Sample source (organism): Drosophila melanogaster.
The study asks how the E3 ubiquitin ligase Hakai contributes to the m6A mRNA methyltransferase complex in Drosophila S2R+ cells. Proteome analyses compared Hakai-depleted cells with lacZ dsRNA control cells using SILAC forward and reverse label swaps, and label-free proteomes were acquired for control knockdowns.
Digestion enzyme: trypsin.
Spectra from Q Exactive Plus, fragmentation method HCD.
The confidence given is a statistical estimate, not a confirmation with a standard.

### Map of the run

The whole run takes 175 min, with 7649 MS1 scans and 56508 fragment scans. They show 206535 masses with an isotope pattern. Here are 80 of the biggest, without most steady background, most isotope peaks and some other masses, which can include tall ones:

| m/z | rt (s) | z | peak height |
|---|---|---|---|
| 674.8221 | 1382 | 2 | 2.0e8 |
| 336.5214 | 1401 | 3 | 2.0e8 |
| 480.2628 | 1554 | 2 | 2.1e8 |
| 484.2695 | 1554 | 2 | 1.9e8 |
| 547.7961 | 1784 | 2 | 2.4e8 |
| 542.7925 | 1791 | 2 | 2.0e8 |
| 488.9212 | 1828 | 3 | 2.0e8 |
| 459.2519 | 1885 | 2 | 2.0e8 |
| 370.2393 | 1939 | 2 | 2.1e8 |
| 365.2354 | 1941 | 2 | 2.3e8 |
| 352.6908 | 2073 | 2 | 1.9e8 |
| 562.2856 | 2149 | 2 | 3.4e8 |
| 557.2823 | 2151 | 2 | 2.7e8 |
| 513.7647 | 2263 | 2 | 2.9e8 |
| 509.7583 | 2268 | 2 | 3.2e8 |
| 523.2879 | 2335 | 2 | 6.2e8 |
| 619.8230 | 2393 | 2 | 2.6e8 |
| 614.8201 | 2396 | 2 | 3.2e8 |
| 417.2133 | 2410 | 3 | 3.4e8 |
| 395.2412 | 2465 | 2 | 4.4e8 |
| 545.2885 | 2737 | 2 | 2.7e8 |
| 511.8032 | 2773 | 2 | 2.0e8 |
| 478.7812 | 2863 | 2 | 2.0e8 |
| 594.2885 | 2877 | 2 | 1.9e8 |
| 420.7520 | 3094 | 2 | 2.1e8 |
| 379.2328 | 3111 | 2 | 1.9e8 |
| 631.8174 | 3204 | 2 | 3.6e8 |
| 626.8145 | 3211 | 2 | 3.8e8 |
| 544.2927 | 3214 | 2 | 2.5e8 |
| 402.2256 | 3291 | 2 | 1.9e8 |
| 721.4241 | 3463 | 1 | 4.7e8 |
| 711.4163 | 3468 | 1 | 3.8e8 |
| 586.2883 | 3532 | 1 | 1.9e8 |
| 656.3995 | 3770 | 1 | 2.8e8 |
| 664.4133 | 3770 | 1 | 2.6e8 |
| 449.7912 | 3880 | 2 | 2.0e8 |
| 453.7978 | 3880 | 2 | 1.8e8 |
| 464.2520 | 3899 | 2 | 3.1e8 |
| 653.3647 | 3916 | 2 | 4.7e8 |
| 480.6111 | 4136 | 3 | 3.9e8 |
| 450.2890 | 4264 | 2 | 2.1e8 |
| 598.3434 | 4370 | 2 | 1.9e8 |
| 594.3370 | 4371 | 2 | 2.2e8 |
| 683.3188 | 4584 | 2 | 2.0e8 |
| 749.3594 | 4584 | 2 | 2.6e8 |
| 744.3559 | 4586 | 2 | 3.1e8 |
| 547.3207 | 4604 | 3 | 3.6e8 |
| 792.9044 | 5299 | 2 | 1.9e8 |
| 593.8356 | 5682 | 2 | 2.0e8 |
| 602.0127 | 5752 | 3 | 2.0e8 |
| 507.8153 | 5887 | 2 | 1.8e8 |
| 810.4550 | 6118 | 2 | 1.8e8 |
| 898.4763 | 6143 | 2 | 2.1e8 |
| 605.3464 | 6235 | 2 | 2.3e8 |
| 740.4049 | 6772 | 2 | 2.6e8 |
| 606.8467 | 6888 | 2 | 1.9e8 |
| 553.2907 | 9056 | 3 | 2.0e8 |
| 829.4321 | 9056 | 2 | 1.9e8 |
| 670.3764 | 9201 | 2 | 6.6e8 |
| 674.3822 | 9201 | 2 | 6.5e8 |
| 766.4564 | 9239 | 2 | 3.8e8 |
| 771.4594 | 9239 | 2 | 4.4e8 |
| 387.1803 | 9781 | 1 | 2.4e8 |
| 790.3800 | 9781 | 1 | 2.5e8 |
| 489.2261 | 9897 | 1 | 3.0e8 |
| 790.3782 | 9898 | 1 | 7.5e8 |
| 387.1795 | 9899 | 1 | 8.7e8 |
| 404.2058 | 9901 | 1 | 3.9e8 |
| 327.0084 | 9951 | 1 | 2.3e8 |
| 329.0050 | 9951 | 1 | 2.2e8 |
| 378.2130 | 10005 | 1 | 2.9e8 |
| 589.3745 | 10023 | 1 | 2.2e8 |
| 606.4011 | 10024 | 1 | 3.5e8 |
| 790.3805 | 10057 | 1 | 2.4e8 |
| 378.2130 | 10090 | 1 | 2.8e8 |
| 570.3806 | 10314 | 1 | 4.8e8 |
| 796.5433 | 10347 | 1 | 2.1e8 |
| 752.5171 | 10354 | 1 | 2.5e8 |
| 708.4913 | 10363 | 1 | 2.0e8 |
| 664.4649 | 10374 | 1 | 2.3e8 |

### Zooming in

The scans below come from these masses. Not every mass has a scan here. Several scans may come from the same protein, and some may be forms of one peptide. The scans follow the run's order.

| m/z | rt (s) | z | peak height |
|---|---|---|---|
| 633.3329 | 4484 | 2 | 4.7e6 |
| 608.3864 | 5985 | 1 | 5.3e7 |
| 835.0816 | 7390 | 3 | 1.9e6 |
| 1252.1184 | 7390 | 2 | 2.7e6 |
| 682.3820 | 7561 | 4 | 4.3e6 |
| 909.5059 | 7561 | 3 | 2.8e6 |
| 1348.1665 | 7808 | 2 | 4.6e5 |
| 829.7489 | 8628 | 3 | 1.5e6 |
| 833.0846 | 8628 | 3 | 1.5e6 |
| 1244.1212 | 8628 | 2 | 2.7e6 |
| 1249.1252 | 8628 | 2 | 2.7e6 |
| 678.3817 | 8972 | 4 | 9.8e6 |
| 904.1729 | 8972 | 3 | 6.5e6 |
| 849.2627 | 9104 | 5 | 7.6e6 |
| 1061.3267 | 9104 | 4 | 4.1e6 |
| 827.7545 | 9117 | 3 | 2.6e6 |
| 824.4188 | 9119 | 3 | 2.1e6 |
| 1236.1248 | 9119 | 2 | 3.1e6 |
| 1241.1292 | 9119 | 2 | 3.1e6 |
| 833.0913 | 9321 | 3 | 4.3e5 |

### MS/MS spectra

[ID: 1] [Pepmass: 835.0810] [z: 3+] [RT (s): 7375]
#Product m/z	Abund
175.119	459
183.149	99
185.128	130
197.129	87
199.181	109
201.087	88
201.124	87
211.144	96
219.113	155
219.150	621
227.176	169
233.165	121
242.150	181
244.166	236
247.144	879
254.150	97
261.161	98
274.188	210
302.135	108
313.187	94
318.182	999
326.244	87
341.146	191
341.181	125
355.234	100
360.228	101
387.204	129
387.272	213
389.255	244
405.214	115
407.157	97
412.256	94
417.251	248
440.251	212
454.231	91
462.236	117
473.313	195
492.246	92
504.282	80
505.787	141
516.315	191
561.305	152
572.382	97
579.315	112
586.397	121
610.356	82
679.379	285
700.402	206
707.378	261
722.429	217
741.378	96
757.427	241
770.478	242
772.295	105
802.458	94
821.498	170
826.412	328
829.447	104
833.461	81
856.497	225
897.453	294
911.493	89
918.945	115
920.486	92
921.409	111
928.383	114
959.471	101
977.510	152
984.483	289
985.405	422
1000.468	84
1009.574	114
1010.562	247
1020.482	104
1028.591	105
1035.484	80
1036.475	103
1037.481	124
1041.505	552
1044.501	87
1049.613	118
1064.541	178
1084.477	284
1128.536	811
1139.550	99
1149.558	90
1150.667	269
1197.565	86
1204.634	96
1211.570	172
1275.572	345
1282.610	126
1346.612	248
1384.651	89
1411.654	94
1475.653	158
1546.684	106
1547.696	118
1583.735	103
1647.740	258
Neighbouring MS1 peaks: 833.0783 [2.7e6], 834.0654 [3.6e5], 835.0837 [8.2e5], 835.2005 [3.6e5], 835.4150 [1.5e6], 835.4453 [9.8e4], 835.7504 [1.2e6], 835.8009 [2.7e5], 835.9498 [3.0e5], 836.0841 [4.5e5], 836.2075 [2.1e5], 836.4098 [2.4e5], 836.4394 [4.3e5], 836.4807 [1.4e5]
Peptide: VFAVSGPVVTAEAM[Oxidation]SGSAM[Oxidation]YELVR, secure, 99%
From: V-type proton ATPase catalytic subunit A isoform 2 (Vha68-2, Q27331)
Identified fragments:
175.12 y1 +R
274.19 y2 +V
387.27 y3 +L
516.32 y4 +E
679.38 y5 +Y
826.41 y6 +M[Oxidation]
897.45 y7 +A
984.48 y8 +S
1041.51 y9 +G
1128.54 y10 +S
1275.57 y11 +M[Oxidation]
1346.61 y12 +A
1475.65 y13 +E
1546.68 y14 +A
1647.74 y15 +T
247.14 b2 +VF
318.18 b3 +A
417.25 b4 +V
504.28 b5 +S
561.31 b6 +G
757.43 b8 +PV
856.50 b9 +V
920.49 y8-CH4SO
977.51 y9-CH4SO
1064.54 y10-CH4SO
1211.57 y11-CH4SO
1282.61 y12-CH4SO
1411.65 y13-CH4SO
1583.74 y15-CH4SO
1035.48 y20-NH3(2+)
1010.56 b11-H2O
219.15 a2
389.26 a4
197.13 internal PV
201.09 internal AE
201.12 internal VT
219.11 internal FA
254.15 internal GPV
302.14 internal TAE
341.18 internal VSGP
405.21 internal FAVS
1547.70 y14 isotope

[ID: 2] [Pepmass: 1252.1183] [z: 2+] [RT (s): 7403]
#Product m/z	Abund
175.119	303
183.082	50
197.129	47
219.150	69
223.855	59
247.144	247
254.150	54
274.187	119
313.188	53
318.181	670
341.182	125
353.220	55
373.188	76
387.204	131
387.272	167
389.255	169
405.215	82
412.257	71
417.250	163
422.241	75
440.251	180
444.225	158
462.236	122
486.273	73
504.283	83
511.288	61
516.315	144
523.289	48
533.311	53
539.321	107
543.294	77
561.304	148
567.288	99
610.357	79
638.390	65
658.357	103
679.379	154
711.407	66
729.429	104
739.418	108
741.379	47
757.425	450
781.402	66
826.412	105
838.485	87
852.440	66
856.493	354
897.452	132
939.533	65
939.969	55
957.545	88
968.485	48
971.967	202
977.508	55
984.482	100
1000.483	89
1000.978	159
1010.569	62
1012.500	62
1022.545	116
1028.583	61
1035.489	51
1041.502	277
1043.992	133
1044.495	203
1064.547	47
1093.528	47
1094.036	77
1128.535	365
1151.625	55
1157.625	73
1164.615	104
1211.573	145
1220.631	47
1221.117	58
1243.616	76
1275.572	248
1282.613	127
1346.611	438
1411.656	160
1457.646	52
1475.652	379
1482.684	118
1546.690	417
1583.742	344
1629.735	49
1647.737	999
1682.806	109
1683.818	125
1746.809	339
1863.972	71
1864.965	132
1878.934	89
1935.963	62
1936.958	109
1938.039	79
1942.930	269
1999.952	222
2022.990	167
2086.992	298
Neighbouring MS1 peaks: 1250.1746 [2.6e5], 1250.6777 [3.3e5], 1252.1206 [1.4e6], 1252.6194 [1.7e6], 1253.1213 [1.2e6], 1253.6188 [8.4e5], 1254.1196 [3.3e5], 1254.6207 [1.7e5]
Same neutral mass as scan 1, in a different charge state and at about the same time. Recurring here: that scan's y8, y9, y10, y11, y12, y13, y14 and y15.
Peptide: VFAVSGPVVTAEAM[Oxidation]SGSAM[Oxidation]YELVR, secure, 99%
From: V-type proton ATPase catalytic subunit A isoform 2 (Vha68-2, Q27331)
Identified fragments:
175.12 y1 +R
274.19 y2 +V
387.27 y3 +L
516.32 y4 +E
679.38 y5 +Y
826.41 y6 +M[Oxidation]
897.45 y7 +A
984.48 y8 +S
1041.50 y9 +G
1128.54 y10 +S
1275.57 y11 +M[Oxidation]
1346.61 y12 +A
1475.65 y13 +E
1546.69 y14 +A
1647.74 y15 +T
1746.81 y16 +V
1942.93 y18 +PV
971.97 y18(2+)
1999.95 y19 +G
1000.48 y19(2+)
2086.99 y20 +S
1043.99 y20(2+)
1093.53 y21(2+) +V
247.14 b2 +VF
318.18 b3 +A
417.25 b4 +V
504.28 b5 +S
561.30 b6 +G
658.36 b7 +P
757.43 b8 +V
856.49 b9 +V
957.55 b10 +T
1028.58 b11 +A
1157.63 b12 +E
977.51 y9-CH4SO
1211.57 y11-CH4SO
1282.61 y12-CH4SO
1411.66 y13-CH4SO
1457.65 y13-H2O
1482.68 y14-CH4SO
1583.74 y15-CH4SO
1629.74 y15-H2O
1682.81 y16-CH4SO
1878.93 y18-CH4SO
939.97 y18-CH4SO(2+)
968.49 y19-CH4SO(2+)
2022.99 y20-CH4SO
1035.49 y20-NH3(2+)
486.27 b5-H2O
543.29 b6-H2O
739.42 b8-H2O
838.49 b9-H2O
939.53 b10-H2O
1010.57 b11-H2O
219.15 a2
389.26 a4
533.31 a6
729.43 a8
197.13 internal PV
254.15 internal GPV
341.18 internal VSGP
353.22 internal GPVV
405.22 internal FAVS
1000.98 y19(2+) isotope
1044.50 y20(2+) isotope
1094.04 y21(2+) isotope
1683.82 y16-CH4SO isotope

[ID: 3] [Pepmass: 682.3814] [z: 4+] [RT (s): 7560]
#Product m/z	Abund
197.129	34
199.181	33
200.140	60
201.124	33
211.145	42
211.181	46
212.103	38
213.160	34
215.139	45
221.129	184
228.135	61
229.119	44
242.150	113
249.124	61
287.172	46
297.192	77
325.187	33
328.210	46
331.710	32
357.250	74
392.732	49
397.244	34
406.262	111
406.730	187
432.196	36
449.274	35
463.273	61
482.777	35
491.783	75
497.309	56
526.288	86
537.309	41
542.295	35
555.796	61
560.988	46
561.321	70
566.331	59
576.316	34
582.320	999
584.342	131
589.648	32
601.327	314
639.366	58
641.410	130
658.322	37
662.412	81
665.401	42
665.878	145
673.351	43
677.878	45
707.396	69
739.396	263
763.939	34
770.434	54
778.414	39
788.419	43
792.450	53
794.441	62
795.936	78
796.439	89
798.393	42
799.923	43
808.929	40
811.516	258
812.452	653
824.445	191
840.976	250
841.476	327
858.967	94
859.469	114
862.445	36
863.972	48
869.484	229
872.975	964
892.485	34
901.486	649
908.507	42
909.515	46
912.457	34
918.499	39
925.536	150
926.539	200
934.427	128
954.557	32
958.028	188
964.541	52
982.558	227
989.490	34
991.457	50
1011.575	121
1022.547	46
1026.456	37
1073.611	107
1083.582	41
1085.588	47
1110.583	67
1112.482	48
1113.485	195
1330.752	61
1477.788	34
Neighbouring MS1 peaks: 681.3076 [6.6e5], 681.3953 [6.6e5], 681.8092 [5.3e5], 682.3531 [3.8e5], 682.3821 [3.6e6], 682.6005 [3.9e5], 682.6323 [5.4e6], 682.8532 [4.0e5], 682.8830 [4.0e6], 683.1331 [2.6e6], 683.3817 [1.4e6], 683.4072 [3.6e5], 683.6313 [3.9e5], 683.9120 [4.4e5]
Peptide: TGKPLSVELGPGIM[Oxidation]GSIFDGIQRPLK, secure, 99%
From: V-type proton ATPase catalytic subunit A isoform 2 (Vha68-2, Q27331)
Identified fragments:
357.25 y3 +PLK
641.41 y5 +QR
811.52 y7 +GI
406.26 y7(2+)
926.54 y8 +D
1073.61 y9 +F
537.31 y9(2+)
1330.75 y12 +GSI
665.88 y12(2+)
1477.79 y13 +M[Oxidation]
739.40 y13(2+)
795.94 y14(2+) +I
824.45 y15(2+) +G
872.98 y16(2+) +P
582.32 y16(3+)
901.49 y17(2+) +G
601.33 y17(3+)
958.03 y18(2+) +L
1022.55 y19(2+) +E
287.17 b3 +TGK
497.31 b5 +PL
584.34 b6 +S
812.45 b8 +VE
406.73 b8(2+)
925.54 b9 +L
463.27 b9(2+)
982.56 b10 +G
491.78 b10(2+)
909.52 y8-NH3
707.40 y13-CH4SO(2+)
763.94 y14-CH4SO(2+)
792.45 y15-CH4SO(2+)
840.98 y16-CH4SO(2+)
863.97 y16-H2O(2+)
869.48 y17-CH4SO(2+)
566.33 b6-H2O
665.40 b7-H2O
794.44 b8-H2O
908.51 b9-NH3
964.54 b10-H2O
482.78 b10-H2O(2+)
954.56 a10
677.88 precursor-H2O(4+)
201.12 internal LS
211.15 internal PL
212.10 internal GPG
229.12 internal VE
242.15 internal IQ
325.19 internal LGPG
397.24 internal PLSV
526.29 internal PLSVE
796.44 y14(2+) isotope
841.48 y16-CH4SO(2+) isotope

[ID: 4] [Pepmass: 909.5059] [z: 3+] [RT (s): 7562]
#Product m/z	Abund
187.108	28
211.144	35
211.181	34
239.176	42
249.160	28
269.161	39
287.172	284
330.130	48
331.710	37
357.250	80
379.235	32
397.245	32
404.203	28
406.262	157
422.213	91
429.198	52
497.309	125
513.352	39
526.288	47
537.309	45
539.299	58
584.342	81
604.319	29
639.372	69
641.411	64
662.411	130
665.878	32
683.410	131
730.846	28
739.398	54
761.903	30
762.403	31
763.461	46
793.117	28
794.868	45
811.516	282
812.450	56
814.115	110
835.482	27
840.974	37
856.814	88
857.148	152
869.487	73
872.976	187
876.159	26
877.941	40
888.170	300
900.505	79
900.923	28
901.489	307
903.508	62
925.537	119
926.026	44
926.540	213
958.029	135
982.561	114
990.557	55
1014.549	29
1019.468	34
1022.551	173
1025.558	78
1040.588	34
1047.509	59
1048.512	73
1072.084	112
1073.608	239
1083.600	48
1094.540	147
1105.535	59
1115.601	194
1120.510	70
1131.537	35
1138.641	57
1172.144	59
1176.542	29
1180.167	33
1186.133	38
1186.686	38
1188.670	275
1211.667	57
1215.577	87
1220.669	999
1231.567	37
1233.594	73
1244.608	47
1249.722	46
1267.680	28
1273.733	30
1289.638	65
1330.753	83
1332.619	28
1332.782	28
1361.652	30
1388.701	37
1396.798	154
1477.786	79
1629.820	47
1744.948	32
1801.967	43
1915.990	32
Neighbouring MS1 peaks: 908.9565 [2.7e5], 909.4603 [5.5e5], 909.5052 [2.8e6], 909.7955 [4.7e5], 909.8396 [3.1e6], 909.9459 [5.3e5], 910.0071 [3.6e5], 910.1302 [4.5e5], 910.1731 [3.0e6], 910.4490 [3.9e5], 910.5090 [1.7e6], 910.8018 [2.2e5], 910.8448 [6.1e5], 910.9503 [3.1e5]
The same neutral mass as scan 3, at another charge and at about the same time. The peaks in common include scan 3's y12, y12(2+), y13, y13(2+), y16(2+), y17(2+), y18(2+) and y19(2+).
Peptide: TGKPLSVELGPGIM[Oxidation]GSIFDGIQRPLK, secure, 99%
From: V-type proton ATPase catalytic subunit A isoform 2 (Vha68-2, Q27331)
Identified fragments:
357.25 y3 +PLK
513.35 y4 +R
641.41 y5 +Q
811.52 y7 +GI
406.26 y7(2+)
926.54 y8 +D
1073.61 y9 +F
537.31 y9(2+)
1186.69 y10 +I
1273.73 y11 +S
1330.75 y12 +G
665.88 y12(2+)
1477.79 y13 +M[Oxidation]
739.40 y13(2+)
1744.95 y16 +PGI
872.98 y16(2+)
1801.97 y17 +G
901.49 y17(2+)
958.03 y18(2+) +L
1022.55 y19(2+) +E
1072.08 y20(2+) +V
1115.60 y21(2+) +S
1172.14 y22(2+) +L
1220.67 y23(2+) +P
814.12 y23(3+)
856.81 y24(3+) +K
287.17 b3 +TGK
497.31 b5 +PL
249.16 b5(2+)
584.34 b6 +S
683.41 b7 +V
812.45 b8 +E
925.54 b9 +L
982.56 b10 +G
1249.72 b13 +PGI
1915.99 b19
840.97 y16-CH4SO(2+)
869.49 y17-CH4SO(2+)
926.03 y18-CH4SO(2+)
990.56 y19-CH4SO(2+)
1083.60 y21-CH4SO(2+)
1188.67 y23-CH4SO(2+)
1211.67 y23-H2O(2+)
269.16 b3-H2O
761.90 b16-H2O(2+)
888.17 precursor-CH4SO(3+)
903.51 precursor-H2O(3+)
187.11 internal SV
211.14 internal PL
397.25 internal PLSV
526.29 internal PLSVE
639.37 internal PLSVEL
762.40 b16-H2O(2+) isotope
857.15 y24(3+) isotope

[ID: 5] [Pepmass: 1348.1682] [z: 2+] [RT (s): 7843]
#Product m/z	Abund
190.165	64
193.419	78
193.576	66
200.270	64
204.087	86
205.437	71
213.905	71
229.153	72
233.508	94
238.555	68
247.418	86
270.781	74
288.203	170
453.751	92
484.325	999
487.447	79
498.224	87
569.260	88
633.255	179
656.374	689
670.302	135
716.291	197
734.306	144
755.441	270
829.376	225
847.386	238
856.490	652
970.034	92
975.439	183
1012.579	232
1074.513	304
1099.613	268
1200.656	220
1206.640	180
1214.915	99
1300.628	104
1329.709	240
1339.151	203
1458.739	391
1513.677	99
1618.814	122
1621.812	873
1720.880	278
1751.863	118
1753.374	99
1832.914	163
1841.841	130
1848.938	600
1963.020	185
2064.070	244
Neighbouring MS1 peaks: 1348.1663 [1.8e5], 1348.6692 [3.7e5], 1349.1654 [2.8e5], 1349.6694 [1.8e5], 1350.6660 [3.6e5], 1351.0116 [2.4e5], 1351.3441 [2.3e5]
Peptide: LEGDM[Oxidation]ATIQVYEETSGVTVGDPVLR, secure, 99%
From: V-type proton ATPase catalytic subunit A isoform 2 (Vha68-2, Q27331) (or a close relative)
Identified fragments:
288.20 y2 +LR
484.33 y4 +PV
656.37 y6 +GD
755.44 y7 +V
856.49 y8 +T
1012.58 y10 +GV
1099.61 y11 +S
1200.66 y12 +T
1329.71 y13 +E
1458.74 y14 +E
1621.81 y15 +Y
1720.88 y16 +V
1848.94 y17 +Q
633.26 b6
734.31 b7 +T
847.39 b8 +I
975.44 b9 +Q
1074.51 b10 +V
498.22 b5-CH4SO
569.26 b6-CH4SO
670.30 b7-CH4SO
716.29 b7-H2O
829.38 b8-H2O
1339.15 precursor-H2O(2+)

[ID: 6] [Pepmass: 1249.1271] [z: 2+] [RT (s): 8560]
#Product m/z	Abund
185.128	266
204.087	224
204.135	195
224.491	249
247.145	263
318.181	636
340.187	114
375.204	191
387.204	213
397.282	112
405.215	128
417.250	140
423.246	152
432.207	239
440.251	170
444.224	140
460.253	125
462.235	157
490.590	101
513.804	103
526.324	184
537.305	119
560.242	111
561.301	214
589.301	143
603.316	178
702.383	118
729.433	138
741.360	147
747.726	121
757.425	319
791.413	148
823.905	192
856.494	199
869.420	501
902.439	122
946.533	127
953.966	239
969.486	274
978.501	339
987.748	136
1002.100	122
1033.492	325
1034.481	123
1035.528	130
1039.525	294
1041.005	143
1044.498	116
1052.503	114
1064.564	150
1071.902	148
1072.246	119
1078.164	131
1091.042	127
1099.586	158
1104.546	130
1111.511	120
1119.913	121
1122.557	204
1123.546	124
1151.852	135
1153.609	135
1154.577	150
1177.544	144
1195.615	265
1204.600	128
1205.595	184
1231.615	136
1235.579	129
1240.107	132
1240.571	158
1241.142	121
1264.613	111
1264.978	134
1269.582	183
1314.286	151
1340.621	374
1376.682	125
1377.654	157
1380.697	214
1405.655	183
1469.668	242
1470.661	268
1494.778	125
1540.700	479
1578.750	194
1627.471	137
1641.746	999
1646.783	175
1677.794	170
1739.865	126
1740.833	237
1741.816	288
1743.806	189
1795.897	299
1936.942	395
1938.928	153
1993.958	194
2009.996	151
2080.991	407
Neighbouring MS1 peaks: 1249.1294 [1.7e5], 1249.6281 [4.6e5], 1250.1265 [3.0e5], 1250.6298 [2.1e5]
Relative to scan 1, the neutral mass is about 5.98 Da lighter. Recurring here: scan 1's b2, b3, b4, b6, b8 and b9. Shifted by that mass: that scan's y8 to 978.50, y9 to 1035.53, y10 to 1122.56, y11 to 1269.58, y12 to 1340.62.
Peptide: VFAVSGPVVTAEAM[Oxidation]SGSAMYELVR[Label:13C(6)15N(4)], secure, 99%
From: V-type proton ATPase catalytic subunit A isoform 2 (Vha68-2, Q27331)
Identified fragments:
185.13 y1 +R[Label:13C(6)15N(4)]
397.28 y3 +LV
526.32 y4 +E
978.50 y8
1035.53 y9 +G
1122.56 y10 +S
1269.58 y11 +M[Oxidation]
1340.62 y12 +A
1469.67 y13 +E
1540.70 y14 +A
1641.75 y15 +T
1740.83 y16 +V
1936.94 y18 +PV
1993.96 y19 +G
2080.99 y20 +S
1041.01 y20(2+)
247.15 b2 +VF
318.18 b3 +A
417.25 b4 +V
561.30 b6 +SG
757.43 b8 +PV
856.49 b9 +V
1104.55 y10-H2O
1205.60 y11-CH4SO
729.43 a8
1240.11 precursor-H2O(2+)
405.22 internal FAVS
1470.66 y13 isotope

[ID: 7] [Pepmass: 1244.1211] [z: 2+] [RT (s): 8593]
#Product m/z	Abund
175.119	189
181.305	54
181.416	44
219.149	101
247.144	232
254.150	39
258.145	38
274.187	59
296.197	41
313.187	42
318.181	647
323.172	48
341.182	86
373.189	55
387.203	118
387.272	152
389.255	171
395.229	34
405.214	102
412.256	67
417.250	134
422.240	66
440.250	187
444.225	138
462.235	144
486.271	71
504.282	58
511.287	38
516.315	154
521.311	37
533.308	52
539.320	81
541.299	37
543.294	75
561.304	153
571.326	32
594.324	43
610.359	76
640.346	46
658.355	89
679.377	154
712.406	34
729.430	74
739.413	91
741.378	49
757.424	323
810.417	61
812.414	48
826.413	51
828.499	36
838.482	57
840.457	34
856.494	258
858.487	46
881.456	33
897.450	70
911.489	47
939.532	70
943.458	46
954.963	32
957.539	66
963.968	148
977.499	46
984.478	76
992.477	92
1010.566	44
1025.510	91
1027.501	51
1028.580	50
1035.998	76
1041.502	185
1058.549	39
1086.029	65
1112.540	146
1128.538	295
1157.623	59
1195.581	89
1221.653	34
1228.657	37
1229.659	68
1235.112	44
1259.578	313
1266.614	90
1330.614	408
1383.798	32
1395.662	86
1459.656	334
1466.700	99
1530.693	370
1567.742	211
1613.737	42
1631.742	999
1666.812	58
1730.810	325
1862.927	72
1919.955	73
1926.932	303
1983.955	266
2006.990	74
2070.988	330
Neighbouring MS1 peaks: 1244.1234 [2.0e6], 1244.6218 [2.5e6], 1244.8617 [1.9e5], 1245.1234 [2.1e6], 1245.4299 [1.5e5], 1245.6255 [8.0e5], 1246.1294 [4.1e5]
Relative to scan 1, the neutral mass is about 15.99 Da lighter. Recurring here: scan 1's y3, y4, y5, y6, y7, y8, y9 and y10. Shifted by that mass: scan 1's y11 to 1259.58, y12 to 1330.61, y13 to 1459.66, y14 to 1530.69, y15 to 1631.74.
Peptide: VFAVSGPVVTAEAMSGSAM[Oxidation]YELVR, secure, 98%
From: V-type proton ATPase catalytic subunit A isoform 2 (Vha68-2, Q27331)
Identified fragments:
175.12 y1 +R
274.19 y2 +V
387.27 y3 +L
516.32 y4 +E
679.38 y5 +Y
826.41 y6 +M[Oxidation]
897.45 y7 +A
984.48 y8 +S
1041.50 y9 +G
1128.54 y10 +S
1259.58 y11 +M
1330.61 y12 +A
1459.66 y13 +E
1530.69 y14 +A
1631.74 y15 +T
1730.81 y16 +V
1926.93 y18 +PV
963.97 y18(2+)
1983.96 y19 +G
992.48 y19(2+)
2070.99 y20 +S
1036.00 y20(2+)
247.14 b2 +VF
318.18 b3 +A
417.25 b4 +V
504.28 b5 +S
561.30 b6 +G
658.36 b7 +P
757.42 b8 +V
856.49 b9 +V
957.54 b10 +T
1028.58 b11 +A
1157.62 b12 +E
1228.66 b13 +A
977.50 y9-CH4SO
1195.58 y11-CH4SO
1266.61 y12-CH4SO
1395.66 y13-CH4SO
1466.70 y14-CH4SO
1567.74 y15-CH4SO
1613.74 y15-H2O
1666.81 y16-CH4SO
1862.93 y18-CH4SO
954.96 y18-H2O(2+)
1919.96 y19-CH4SO
2006.99 y20-CH4SO
1112.54 y22-NH3(2+)
486.27 b5-H2O
543.29 b6-H2O
640.35 b7-H2O
739.41 b8-H2O
838.48 b9-H2O
939.53 b10-H2O
1010.57 b11-H2O
219.15 a2
389.26 a4
533.31 a6
729.43 a8
828.50 a9
1235.11 precursor-H2O(2+)
254.15 internal GPV
258.15 internal AVS
296.20 internal PVV
341.18 internal VSGP
405.21 internal FAVS

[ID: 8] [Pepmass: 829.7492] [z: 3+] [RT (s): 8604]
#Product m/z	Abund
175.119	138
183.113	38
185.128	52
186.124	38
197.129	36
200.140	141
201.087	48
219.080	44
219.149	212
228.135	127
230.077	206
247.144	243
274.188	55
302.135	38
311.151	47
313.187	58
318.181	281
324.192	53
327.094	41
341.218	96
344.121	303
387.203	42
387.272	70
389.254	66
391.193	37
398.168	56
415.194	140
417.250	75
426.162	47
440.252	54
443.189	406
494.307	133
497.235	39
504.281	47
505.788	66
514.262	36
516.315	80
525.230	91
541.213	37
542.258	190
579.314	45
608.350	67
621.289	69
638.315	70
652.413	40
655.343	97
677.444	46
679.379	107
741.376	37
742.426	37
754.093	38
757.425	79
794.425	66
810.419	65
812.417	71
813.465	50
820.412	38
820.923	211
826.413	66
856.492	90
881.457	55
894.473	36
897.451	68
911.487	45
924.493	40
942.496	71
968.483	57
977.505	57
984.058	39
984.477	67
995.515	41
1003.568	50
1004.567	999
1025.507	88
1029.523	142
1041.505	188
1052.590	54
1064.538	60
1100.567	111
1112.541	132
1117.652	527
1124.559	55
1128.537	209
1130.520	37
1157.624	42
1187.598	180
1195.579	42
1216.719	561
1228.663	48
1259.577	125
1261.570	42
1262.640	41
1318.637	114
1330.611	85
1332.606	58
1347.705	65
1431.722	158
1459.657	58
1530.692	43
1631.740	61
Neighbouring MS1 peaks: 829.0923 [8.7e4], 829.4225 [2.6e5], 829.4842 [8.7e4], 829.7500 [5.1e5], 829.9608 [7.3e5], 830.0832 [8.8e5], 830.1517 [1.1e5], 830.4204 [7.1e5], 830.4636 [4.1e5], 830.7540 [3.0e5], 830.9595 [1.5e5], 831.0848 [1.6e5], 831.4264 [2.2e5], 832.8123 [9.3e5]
Same neutral mass as scan 7, in a different charge state and at about the same time. Shared peaks include that scan's y8, y9, y10, y11, y12, y13, y14 and y15.
Peptide: VFAVSGPVVTAEAMSGSAM[Oxidation]YELVR, probable, 90% / VFAVSGPVVTAEAM[Oxidation]SGSAMYELVR, outside chance, 10%
From: V-type proton ATPase catalytic subunit A isoform 2 (Vha68-2, Q27331)
Identified fragments for the first candidate:
175.12 y1 +R
274.19 y2 +V
387.27 y3 +L
516.32 y4 +E
679.38 y5 +Y
826.41 y6 +M[Oxidation]
897.45 y7 +A
984.48 y8 +S
1041.51 y9 +G
1128.54 y10 +S
1259.58 y11 +M
1330.61 y12 +A
1459.66 y13 +E
1530.69 y14 +A
1631.74 y15 +T
247.14 b2 +VF
318.18 b3 +A
417.25 b4 +V
504.28 b5 +S
757.43 b8 +GPV
856.49 b9 +V
1157.62 b12 +TAE
1228.66 b13 +A
977.51 y9-CH4SO
1064.54 y10-CH4SO
1195.58 y11-CH4SO
621.29 y11-H2O(2+)
1112.54 y22-NH3(2+)
219.15 a2
389.25 a4
302.14 internal TAE

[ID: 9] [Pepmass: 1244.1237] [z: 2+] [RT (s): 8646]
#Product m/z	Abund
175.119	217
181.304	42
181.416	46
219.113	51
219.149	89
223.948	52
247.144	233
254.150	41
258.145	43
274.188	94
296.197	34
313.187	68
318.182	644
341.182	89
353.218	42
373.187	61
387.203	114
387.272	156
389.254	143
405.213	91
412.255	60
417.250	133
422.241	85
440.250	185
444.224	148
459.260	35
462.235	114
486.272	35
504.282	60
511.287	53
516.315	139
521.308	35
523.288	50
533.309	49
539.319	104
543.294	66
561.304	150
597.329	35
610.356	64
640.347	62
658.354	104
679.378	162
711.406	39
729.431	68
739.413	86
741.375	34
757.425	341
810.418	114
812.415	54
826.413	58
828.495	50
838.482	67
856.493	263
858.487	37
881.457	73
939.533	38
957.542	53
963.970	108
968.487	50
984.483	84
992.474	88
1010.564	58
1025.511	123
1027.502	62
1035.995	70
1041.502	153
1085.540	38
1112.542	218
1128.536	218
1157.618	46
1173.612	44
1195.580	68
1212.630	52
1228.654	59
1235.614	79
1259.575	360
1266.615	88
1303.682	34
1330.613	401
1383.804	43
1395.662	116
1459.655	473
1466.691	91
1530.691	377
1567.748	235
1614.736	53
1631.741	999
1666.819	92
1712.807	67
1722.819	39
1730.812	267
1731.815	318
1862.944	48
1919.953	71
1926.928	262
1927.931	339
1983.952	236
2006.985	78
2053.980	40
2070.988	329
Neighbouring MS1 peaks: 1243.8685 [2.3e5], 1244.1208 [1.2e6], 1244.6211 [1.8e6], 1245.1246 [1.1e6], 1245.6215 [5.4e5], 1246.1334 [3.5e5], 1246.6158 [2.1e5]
Same precursor as scan 7. A modification may sit on another residue here, which would move the fragments between the two sites. Recurring here: scan 7's y15, y16, y18, y18(2+), y19, y19(2+), y20 and y20(2+).
Peptide: VFAVSGPVVTAEAM[Oxidation]SGSAMYELVR, probable, 90% / VFAVSGPVVTAEAMSGSAM[Oxidation]YELVR, outside chance, 5%
From: V-type proton ATPase catalytic subunit A isoform 2 (Vha68-2, Q27331)
Identified fragments for the first candidate:
175.12 y1 +R
274.19 y2 +V
387.27 y3 +L
516.32 y4 +E
679.38 y5 +Y
810.42 y6 +M
881.46 y7 +A
968.49 y8 +S
1025.51 y9 +G
1112.54 y10 +S
1259.58 y11 +M[Oxidation]
1330.61 y12 +A
1459.66 y13 +E
1530.69 y14 +A
1631.74 y15 +T
1730.81 y16 +V
1926.93 y18 +PV
963.97 y18(2+)
1983.95 y19 +G
992.47 y19(2+)
2070.99 y20 +S
1036.00 y20(2+)
1085.54 y21(2+) +V
247.14 b2 +VF
318.18 b3 +A
417.25 b4 +V
504.28 b5 +S
561.30 b6 +G
658.35 b7 +P
757.43 b8 +V
856.49 b9 +V
957.54 b10 +T
1157.62 b12 +AE
1228.65 b13 +A
1195.58 y11-CH4SO
1266.62 y12-CH4SO
1395.66 y13-CH4SO
1466.69 y14-CH4SO
1567.75 y15-CH4SO
1666.82 y16-CH4SO
1712.81 y16-H2O
1862.94 y18-CH4SO
1919.95 y19-CH4SO
2006.99 y20-CH4SO
486.27 b5-H2O
543.29 b6-H2O
640.35 b7-H2O
739.41 b8-H2O
838.48 b9-H2O
939.53 b10-H2O
1010.56 b11-H2O
219.15 a2
389.25 a4
533.31 a6
729.43 a8
828.50 a9
1235.61 precursor-NH3(2+)
219.11 internal FA
254.15 internal GPV
258.15 internal AVS
296.20 internal PVV
341.18 internal VSGP
353.22 internal GPVV
405.21 internal FAVS
1731.82 y16 isotope
1927.93 y18 isotope

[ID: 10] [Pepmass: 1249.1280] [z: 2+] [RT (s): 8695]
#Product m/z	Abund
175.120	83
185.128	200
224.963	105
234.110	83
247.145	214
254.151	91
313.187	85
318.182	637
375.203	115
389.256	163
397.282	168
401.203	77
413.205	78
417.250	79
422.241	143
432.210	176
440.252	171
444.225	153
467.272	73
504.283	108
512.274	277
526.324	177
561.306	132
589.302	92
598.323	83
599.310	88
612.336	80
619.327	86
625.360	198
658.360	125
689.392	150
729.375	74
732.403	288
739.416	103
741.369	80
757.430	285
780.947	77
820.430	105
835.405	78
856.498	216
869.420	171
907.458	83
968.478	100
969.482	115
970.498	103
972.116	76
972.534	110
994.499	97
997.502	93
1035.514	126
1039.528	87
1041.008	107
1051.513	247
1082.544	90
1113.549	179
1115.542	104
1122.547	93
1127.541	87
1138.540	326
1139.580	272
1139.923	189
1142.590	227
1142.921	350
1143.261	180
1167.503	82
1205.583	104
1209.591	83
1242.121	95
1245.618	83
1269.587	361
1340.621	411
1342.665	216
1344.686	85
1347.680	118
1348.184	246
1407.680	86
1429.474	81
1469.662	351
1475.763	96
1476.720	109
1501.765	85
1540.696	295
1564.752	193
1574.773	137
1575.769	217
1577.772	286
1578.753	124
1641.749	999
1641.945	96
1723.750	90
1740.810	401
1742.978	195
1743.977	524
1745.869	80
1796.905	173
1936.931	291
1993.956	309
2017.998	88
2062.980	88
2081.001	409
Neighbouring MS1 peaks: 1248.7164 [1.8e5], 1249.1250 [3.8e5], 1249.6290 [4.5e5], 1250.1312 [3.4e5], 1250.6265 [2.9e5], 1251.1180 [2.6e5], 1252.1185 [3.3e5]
The same precursor as scan 6, but 2 min later. A modification may sit on another residue here, which would move the fragments between the two sites. The peaks in common include scan 6's y13, y14, y15, y16, y18, y19, y20 and y20(2+).
Peptide: VFAVSGPVVTAEAMSGSAM[Oxidation]YELVR[Label:13C(6)15N(4)], secure, 98%
From: V-type proton ATPase catalytic subunit A isoform 2 (Vha68-2, Q27331)
Identified fragments:
185.13 y1 +R[Label:13C(6)15N(4)]
397.28 y3 +LV
526.32 y4 +E
689.39 y5 +Y
907.46 y7 +AM[Oxidation]
994.50 y8 +S
1051.51 y9 +G
1138.54 y10 +S
1269.59 y11 +M
1340.62 y12 +A
1469.66 y13 +E
1540.70 y14 +A
1641.75 y15 +T
1740.81 y16 +V
1936.93 y18 +PV
1993.96 y19 +G
997.50 y19(2+)
2081.00 y20 +S
1041.01 y20(2+)
247.15 b2 +VF
318.18 b3 +A
417.25 b4 +V
504.28 b5 +S
561.31 b6 +G
658.36 b7 +P
757.43 b8 +V
856.50 b9 +V
1205.58 y11-CH4SO
2062.98 y20-H2O
739.42 b8-H2O
389.26 a4
254.15 internal GPV
401.20 internal VTAE

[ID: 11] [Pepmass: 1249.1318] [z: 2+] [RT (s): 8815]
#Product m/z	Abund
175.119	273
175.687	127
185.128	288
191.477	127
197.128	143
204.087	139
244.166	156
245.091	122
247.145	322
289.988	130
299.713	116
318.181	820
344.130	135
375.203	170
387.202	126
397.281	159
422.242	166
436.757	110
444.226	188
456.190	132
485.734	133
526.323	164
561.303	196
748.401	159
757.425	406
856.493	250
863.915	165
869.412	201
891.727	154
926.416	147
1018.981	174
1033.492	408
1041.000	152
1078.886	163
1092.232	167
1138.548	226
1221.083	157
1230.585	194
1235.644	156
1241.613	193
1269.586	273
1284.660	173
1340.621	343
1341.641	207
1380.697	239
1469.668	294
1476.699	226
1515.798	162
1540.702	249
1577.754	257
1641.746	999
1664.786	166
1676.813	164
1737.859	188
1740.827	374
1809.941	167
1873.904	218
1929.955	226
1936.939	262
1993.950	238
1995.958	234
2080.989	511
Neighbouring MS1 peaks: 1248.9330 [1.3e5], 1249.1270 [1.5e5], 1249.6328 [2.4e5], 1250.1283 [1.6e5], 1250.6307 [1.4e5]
Same precursor as scan 10, but 2 min later. Shared peaks include scan 10's y13, y14, y15, y16, y18, y19, y20 and y20(2+).
Peptide: VFAVSGPVVTAEAMSGSAM[Oxidation]YELVR[Label:13C(6)15N(4)], probable, 85%
From: V-type proton ATPase catalytic subunit A isoform 2 (Vha68-2, Q27331)
Identified fragments:
185.13 y1 +R[Label:13C(6)15N(4)]
397.28 y3 +LV
526.32 y4 +E
1138.55 y10
1269.59 y11 +M
1340.62 y12 +A
1469.67 y13 +E
1540.70 y14 +A
1641.75 y15 +T
1740.83 y16 +V
1936.94 y18 +PV
1993.95 y19 +G
2080.99 y20 +S
1041.00 y20(2+)
247.15 b2 +VF
318.18 b3 +A
561.30 b6 +VSG
757.43 b8 +PV
856.49 b9 +V
1033.49 y9-H2O
1476.70 y14-CH4SO
1577.75 y15-CH4SO
1676.81 y16-CH4SO
1929.96 y19-CH4SO
197.13 internal PV

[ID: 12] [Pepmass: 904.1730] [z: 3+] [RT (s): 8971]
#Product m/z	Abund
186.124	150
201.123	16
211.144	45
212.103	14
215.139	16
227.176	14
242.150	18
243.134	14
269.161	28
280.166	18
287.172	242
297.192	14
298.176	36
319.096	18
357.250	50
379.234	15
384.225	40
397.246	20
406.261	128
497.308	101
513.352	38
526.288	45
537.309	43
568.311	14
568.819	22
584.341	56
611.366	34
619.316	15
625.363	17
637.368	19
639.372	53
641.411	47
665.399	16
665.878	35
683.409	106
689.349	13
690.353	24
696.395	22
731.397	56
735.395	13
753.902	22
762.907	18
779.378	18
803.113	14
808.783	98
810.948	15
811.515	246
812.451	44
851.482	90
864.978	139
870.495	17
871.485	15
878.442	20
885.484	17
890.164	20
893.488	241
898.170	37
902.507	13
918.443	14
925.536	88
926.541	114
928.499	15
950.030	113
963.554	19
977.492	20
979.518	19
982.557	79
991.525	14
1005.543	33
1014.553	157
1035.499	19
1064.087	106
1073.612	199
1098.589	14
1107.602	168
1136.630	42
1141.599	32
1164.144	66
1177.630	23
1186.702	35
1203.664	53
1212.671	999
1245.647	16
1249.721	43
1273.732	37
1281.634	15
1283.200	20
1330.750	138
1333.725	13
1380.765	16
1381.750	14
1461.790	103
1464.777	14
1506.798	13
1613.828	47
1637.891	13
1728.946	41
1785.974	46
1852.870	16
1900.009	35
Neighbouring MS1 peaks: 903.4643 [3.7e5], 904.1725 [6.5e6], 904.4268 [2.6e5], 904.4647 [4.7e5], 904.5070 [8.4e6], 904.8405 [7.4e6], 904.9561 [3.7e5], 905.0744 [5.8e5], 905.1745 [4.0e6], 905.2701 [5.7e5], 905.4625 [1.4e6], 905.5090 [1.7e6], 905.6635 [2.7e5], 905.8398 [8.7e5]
Against scan 4, the neutral mass is about 16.00 Da lighter. Recurring here: that scan's y7(2+), y8, y9, y9(2+), y10, y11, y12 and y12(2+). Shifted by that mass, divided by the ion's charge: that scan's y13 to 1461.79, y13(2+) to 731.40, y16 to 1728.95, y16(2+) to 864.98, y17 to 1785.97.
Peptide: TGKPLSVELGPGIMGSIFDGIQRPLK, secure, 99%
From: V-type proton ATPase catalytic subunit A isoform 2 (Vha68-2, Q27331)
Identified fragments:
357.25 y3 +PLK
513.35 y4 +R
641.41 y5 +Q
811.52 y7 +GI
406.26 y7(2+)
926.54 y8 +D
1073.61 y9 +F
537.31 y9(2+)
1186.70 y10 +I
1273.73 y11 +S
637.37 y11(2+)
1330.75 y12 +G
665.88 y12(2+)
1461.79 y13 +M
731.40 y13(2+)
1728.95 y16 +PGI
864.98 y16(2+)
1785.97 y17 +G
893.49 y17(2+)
950.03 y18(2+) +L
1014.55 y19(2+) +E
1064.09 y20(2+) +V
1107.60 y21(2+) +S
1164.14 y22(2+) +L
1212.67 y23(2+) +P
808.78 y23(3+)
851.48 y24(3+) +K
287.17 b3 +TGK
384.23 b4 +P
497.31 b5 +L
584.34 b6 +S
683.41 b7 +V
812.45 b8 +E
925.54 b9 +L
982.56 b10 +G
1136.63 b12 +PG
568.82 b12(2+)
1249.72 b13 +I
625.36 b13(2+)
1380.77 b14 +M
762.91 b16(2+) +GS
1637.89 b17 +I
1177.63 b23(2+)
1005.54 y19-H2O(2+)
1098.59 y21-H2O(2+)
1203.66 y23-H2O(2+)
269.16 b3-H2O
665.40 b7-H2O
1506.80 b16-H2O
753.90 b16-H2O(2+)
898.17 precursor-H2O(3+)
186.12 internal GK
201.12 internal LS
211.14 internal PL
212.10 internal GPG
215.14 internal EL-CO
242.15 internal IQ
243.13 internal EL
280.17 internal PLS-H2O
298.18 internal PLS
397.25 internal PLSV
526.29 internal PLSVE
639.37 internal PLSVEL

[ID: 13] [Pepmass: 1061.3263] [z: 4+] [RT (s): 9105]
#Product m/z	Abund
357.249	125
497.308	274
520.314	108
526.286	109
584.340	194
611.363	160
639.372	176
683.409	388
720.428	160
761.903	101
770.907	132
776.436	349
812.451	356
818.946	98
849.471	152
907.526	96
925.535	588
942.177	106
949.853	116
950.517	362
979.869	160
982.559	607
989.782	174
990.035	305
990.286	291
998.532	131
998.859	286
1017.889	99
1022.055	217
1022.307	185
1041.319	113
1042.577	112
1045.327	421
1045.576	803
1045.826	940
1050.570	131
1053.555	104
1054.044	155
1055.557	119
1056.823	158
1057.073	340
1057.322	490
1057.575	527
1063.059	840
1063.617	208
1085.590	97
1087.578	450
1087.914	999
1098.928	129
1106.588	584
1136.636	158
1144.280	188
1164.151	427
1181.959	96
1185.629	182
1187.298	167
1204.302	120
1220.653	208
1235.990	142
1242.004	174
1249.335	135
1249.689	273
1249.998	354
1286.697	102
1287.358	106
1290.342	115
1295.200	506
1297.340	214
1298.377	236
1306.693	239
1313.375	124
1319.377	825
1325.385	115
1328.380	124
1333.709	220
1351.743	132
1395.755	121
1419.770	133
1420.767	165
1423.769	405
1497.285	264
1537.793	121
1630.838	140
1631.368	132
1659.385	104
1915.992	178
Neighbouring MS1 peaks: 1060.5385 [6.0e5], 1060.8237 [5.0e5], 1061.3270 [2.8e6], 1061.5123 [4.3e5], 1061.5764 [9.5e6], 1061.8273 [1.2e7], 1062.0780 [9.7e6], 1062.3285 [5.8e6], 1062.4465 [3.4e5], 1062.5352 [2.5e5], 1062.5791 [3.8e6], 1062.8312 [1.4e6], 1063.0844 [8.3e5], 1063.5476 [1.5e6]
Compared with scan 3, the neutral mass is about 1515.78 Da heavier. Shared peaks include scan 3's b5, b6, b8, b9 and b10. Moved by the same mass, divided by the ion's charge: that scan's y7(2+) to 1164.15 (y20(2+) here), y9(2+) to 1295.20 (y22(2+) here), y12(2+) to 1423.77 (y25(2+) here), y13(2+) to 1497.29 (y26(2+) here), y16(3+) to 1087.58 (y29(3+) here).
Peptide: TGKPLSVELGPGIM[Oxidation]GSIFDGIQRPLKDINELTESIYIPK, secure, 99%
From: V-type proton ATPase catalytic subunit A isoform 2 (Vha68-2, Q27331)
Identified fragments:
357.25 y3 +IPK
520.31 y4 +Y
720.43 y6 +SI
849.47 y7 +E
950.52 y8 +T
1306.69 y11 +NEL
1419.77 y12 +I
1164.15 y20(2+)
776.44 y20(3+)
1295.20 y22(2+) +FD
1351.74 y23(2+) +I
1423.77 y25(2+) +GS
1497.29 y26(2+) +M[Oxidation]
998.53 y26(3+)
1087.58 y29(3+) +PGI
1659.39 y30(2+) +G
1106.59 y30(3+)
1144.28 y31(3+) +L
1187.30 y32(3+) +E
1249.34 y34(3+) +SV
1319.38 y36(3+) +PL
989.78 y36(4+)
497.31 b5
584.34 b6 +S
683.41 b7 +V
812.45 b8 +E
925.54 b9 +L
982.56 b10 +G
1136.64 b12 +PG
770.91 b16(2+)
1915.99 b19 +IFD
1185.63 b23(2+)
1333.71 b37(3+)
1286.70 y22-NH3(2+)
907.53 b9-H2O
761.90 b16-H2O(2+)
1045.33 precursor-CH4SO(4+)
1056.82 precursor-H2O(4+)
1057.07 precursor-NH3(4+)
526.29 internal PLSVE
639.37 internal PLSVEL
990.04 y36(4+) isotope
990.29 y36(4+) 2nd isotope
998.86 y26(3+) isotope
1045.58 precursor-CH4SO(4+) isotope
1045.83 precursor-CH4SO(4+) 2nd isotope
1057.32 precursor-NH3(4+) isotope
1057.58 precursor-NH3(4+) 2nd isotope
1087.91 y29(3+) isotope
1420.77 y12 isotope

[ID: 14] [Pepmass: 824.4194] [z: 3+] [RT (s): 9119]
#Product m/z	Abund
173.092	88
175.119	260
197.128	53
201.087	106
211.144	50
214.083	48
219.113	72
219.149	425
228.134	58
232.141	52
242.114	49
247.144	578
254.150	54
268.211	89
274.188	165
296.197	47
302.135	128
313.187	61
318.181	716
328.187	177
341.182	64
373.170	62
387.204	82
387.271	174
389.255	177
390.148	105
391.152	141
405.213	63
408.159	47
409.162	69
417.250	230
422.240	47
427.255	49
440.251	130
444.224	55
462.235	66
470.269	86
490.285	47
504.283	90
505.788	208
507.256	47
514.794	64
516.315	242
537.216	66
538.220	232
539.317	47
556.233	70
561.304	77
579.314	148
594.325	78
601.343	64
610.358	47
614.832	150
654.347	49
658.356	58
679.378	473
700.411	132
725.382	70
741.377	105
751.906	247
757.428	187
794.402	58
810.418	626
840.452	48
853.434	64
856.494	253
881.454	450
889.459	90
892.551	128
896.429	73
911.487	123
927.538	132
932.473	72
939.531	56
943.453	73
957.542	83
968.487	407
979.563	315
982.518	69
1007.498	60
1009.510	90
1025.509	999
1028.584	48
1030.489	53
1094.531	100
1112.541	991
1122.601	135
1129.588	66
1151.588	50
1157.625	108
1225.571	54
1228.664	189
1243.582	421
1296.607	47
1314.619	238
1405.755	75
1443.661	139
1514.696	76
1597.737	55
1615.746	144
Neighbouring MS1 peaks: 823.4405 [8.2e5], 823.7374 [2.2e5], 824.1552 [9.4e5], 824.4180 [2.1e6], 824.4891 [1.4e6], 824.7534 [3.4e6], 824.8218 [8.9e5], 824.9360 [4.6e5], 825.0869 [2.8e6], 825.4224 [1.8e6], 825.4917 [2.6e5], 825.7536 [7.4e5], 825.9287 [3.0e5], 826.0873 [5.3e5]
Compared with scan 8, this peptide measures about 15.99 Da lighter. Recurring here: scan 8's b9, b12, b13, y1, y2, y3, y4 and y5. Moved by the same mass: scan 8's y6 to 810.42, y7 to 881.45, y8 to 968.49, y9 to 1025.51, y10 to 1112.54.
Peptide: VFAVSGPVVTAEAMSGSAMYELVR, secure, 99%
From: V-type proton ATPase catalytic subunit A isoform 2 (Vha68-2, Q27331)
Identified fragments:
175.12 y1 +R
274.19 y2 +V
387.27 y3 +L
516.32 y4 +E
679.38 y5 +Y
810.42 y6 +M
881.45 y7 +A
968.49 y8 +S
1025.51 y9 +G
1112.54 y10 +S
1243.58 y11 +M
1314.62 y12 +A
1443.66 y13 +E
1514.70 y14 +A
1615.75 y15 +T
247.14 b2 +VF
318.18 b3 +A
417.25 b4 +V
504.28 b5 +S
561.30 b6 +G
658.36 b7 +P
757.43 b8 +V
856.49 b9 +V
957.54 b10 +T
1028.58 b11 +A
1157.63 b12 +E
1228.66 b13 +A
1007.50 y9-H2O
1094.53 y10-H2O
1225.57 y11-H2O
1296.61 y12-H2O
1597.74 y15-H2O
939.53 b10-H2O
219.15 a2
389.26 a4
173.09 internal TA
197.13 internal PV
201.09 internal AE
219.11 internal FA
254.15 internal GPV
296.20 internal PVV
302.14 internal TAE
341.18 internal VSGP
373.17 internal TAEA
405.21 internal FAVS
Looks chimeric with: SGPPSVLIDMFGISAR, 2+, precursor 823.93. Ions: b3 242.11, y8 896.43, y9 1009.51, y10 1122.60, y13 1405.76

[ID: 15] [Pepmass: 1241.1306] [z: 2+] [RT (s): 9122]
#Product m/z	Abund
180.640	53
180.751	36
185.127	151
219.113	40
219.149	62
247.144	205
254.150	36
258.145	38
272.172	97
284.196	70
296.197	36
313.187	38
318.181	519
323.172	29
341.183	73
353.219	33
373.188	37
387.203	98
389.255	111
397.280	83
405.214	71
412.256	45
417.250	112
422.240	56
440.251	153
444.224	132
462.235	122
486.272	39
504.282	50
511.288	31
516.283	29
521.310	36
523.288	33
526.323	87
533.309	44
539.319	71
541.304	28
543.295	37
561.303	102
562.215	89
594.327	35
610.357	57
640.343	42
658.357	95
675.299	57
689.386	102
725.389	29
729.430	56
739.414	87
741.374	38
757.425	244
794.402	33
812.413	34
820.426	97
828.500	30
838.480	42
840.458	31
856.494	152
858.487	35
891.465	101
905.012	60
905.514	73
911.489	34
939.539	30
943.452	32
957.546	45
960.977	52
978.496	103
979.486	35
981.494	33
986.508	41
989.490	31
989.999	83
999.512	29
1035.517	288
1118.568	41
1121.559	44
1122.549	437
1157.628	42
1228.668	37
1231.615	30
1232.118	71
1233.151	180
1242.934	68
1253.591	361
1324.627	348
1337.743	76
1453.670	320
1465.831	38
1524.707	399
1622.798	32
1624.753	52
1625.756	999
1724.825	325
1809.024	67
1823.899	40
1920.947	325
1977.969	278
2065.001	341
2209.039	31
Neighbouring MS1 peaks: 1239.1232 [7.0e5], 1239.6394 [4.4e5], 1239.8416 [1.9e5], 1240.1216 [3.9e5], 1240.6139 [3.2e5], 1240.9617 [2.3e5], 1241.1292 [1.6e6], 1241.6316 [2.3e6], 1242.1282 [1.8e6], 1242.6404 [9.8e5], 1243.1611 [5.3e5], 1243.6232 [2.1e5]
Against scan 14, this peptide measures about 10.01 Da heavier. Recurring here: that scan's b5, b6, b7, b8, b9, b10, b12 and b13. Moved by the same mass: that scan's y1 to 185.13, y2 to 284.20, y3 to 397.28, y4 to 526.32, y5 to 689.39.
Peptide: VFAVSGPVVTAEAMSGSAMYELVR[Label:13C(6)15N(4)], secure, 99%
From: V-type proton ATPase catalytic subunit A isoform 2 (Vha68-2, Q27331)
Identified fragments:
185.13 y1 +R[Label:13C(6)15N(4)]
284.20 y2 +V
397.28 y3 +L
526.32 y4 +E
689.39 y5 +Y
820.43 y6 +M
891.47 y7 +A
978.50 y8 +S
1035.52 y9 +G
1122.55 y10 +S
1253.59 y11 +M
1324.63 y12 +A
1453.67 y13 +E
1524.71 y14 +A
1625.76 y15 +T
1724.83 y16 +V
1823.90 y17 +V
1920.95 y18 +P
960.98 y18(2+)
1977.97 y19 +G
989.49 y19(2+)
2065.00 y20 +S
247.14 b2 +VF
318.18 b3 +A
417.25 b4 +V
504.28 b5 +S
561.30 b6 +G
658.36 b7 +P
757.43 b8 +V
856.49 b9 +V
957.55 b10 +T
1157.63 b12 +AE
1228.67 b13 +A
486.27 b5-H2O
543.30 b6-H2O
640.34 b7-H2O
739.41 b8-H2O
838.48 b9-H2O
939.54 b10-H2O
219.15 a2
389.26 a4
533.31 a6
729.43 a8
828.50 a9
1232.12 precursor-H2O(2+)
219.11 internal FA
254.15 internal GPV
258.15 internal AVS
296.20 internal PVV
341.18 internal VSGP
353.22 internal GPVV
405.21 internal FAVS

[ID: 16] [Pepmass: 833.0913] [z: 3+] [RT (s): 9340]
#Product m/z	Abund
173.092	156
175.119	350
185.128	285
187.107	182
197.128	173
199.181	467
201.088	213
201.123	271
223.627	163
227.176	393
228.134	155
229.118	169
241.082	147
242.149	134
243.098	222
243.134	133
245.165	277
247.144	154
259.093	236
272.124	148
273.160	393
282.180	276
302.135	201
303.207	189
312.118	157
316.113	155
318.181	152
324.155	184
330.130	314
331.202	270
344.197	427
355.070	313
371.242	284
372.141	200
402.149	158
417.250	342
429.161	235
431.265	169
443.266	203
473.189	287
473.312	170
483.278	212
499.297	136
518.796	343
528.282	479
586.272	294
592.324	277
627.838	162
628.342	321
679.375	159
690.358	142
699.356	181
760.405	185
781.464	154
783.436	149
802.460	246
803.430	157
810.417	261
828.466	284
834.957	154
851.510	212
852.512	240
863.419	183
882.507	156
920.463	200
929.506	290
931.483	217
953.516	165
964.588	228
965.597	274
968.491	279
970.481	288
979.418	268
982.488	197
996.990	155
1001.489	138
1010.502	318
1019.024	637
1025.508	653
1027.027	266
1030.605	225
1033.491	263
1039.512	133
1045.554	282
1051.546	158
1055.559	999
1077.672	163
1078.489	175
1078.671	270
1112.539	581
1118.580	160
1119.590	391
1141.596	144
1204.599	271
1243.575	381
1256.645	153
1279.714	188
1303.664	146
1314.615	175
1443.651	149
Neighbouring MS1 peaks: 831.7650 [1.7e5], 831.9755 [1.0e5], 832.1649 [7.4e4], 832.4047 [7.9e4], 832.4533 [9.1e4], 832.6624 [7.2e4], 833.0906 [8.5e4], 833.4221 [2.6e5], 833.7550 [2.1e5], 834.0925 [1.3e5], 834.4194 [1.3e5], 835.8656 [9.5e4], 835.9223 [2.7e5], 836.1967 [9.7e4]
Against scan 14, this peptide measures about 26.02 Da heavier. The peaks in common include scan 14's y5, y6, y8, y9, y10, y11, y12 and y13. Shifted by that mass: that scan's b2 to 273.16, b3 to 344.20, b4 to 443.27, b8 to 783.44, b9 to 882.51.
Peptide: [Delta:H(2)C(2)]-VFAVSGPVVTAEAMSGSAMYELVR, probable, 85%
From: V-type proton ATPase catalytic subunit A isoform 2 (Vha68-2, Q27331)
Identified fragments:
175.12 y1 +R
679.38 y5
810.42 y6 +M
968.49 y8 +SA
1025.51 y9 +G
1112.54 y10 +S
1243.58 y11 +M
1314.62 y12 +A
1443.65 y13 +E
273.16 b2 +[Delta:H(2)C(2)]-VF
344.20 b3 +A
443.27 b4 +V
783.44 b8
882.51 b9 +V
245.17 a2

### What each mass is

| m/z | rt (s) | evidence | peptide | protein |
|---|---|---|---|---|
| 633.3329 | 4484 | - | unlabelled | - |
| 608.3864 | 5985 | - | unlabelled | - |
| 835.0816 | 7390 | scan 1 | VFAVSGPVVTAEAM[Oxidation]SGSAM[Oxidation]YELVR | Vha68-2 |
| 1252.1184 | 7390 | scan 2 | VFAVSGPVVTAEAM[Oxidation]SGSAM[Oxidation]YELVR | Vha68-2 |
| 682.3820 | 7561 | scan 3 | TGKPLSVELGPGIM[Oxidation]GSIFDGIQRPLK | Vha68-2 |
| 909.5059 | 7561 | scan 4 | TGKPLSVELGPGIM[Oxidation]GSIFDGIQRPLK | Vha68-2 |
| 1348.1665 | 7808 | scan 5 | LEGDM[Oxidation]ATIQVYEETSGVTVGDPVLR | Vha68-2 (or a close relative) |
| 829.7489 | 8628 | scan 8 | VFAVSGPVVTAEAMSGSAM[Oxidation]YELVR (site uncertain) | Vha68-2 |
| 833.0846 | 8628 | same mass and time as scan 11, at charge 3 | VFAVSGPVVTAEAMSGSAM[Oxidation]YELVR[Label:13C(6)15N(4)] | Vha68-2 |
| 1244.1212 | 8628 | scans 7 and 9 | VFAVSGPVVTAEAMSGSAM[Oxidation]YELVR | Vha68-2 |
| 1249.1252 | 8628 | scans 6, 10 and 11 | VFAVSGPVVTAEAM[Oxidation]SGSAMYELVR[Label:13C(6)15N(4)] | Vha68-2 |
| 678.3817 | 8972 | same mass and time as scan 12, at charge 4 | TGKPLSVELGPGIMGSIFDGIQRPLK | Vha68-2 |
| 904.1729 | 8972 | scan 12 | TGKPLSVELGPGIMGSIFDGIQRPLK | Vha68-2 |
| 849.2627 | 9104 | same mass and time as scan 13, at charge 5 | TGKPLSVELGPGIM[Oxidation]GSIFDGIQRPLKDINELTESIYIPK | Vha68-2 |
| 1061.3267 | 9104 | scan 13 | TGKPLSVELGPGIM[Oxidation]GSIFDGIQRPLKDINELTESIYIPK | Vha68-2 |
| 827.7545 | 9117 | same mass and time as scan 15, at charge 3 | VFAVSGPVVTAEAMSGSAMYELVR[Label:13C(6)15N(4)] | Vha68-2 |
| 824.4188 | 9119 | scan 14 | VFAVSGPVVTAEAMSGSAMYELVR | Vha68-2 |
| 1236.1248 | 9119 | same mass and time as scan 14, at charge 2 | VFAVSGPVVTAEAMSGSAMYELVR | Vha68-2 |
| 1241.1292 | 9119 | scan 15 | VFAVSGPVVTAEAMSGSAMYELVR[Label:13C(6)15N(4)] | Vha68-2 |
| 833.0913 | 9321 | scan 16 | [Delta:H(2)C(2)]-VFAVSGPVVTAEAMSGSAMYELVR | Vha68-2 |

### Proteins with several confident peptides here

- Scans 1, 2, 3, 4, 5, 6, 7, 8, 9, 10, 11, 12, 13, 14, 15 and 16: 4 peptides of V-type proton ATPase catalytic subunit A isoform 2 (Vha68-2, Q27331). These scans cover residues 19-42 and 55-118 of its 614 residues. 1 of the peptides could also come from a close relative.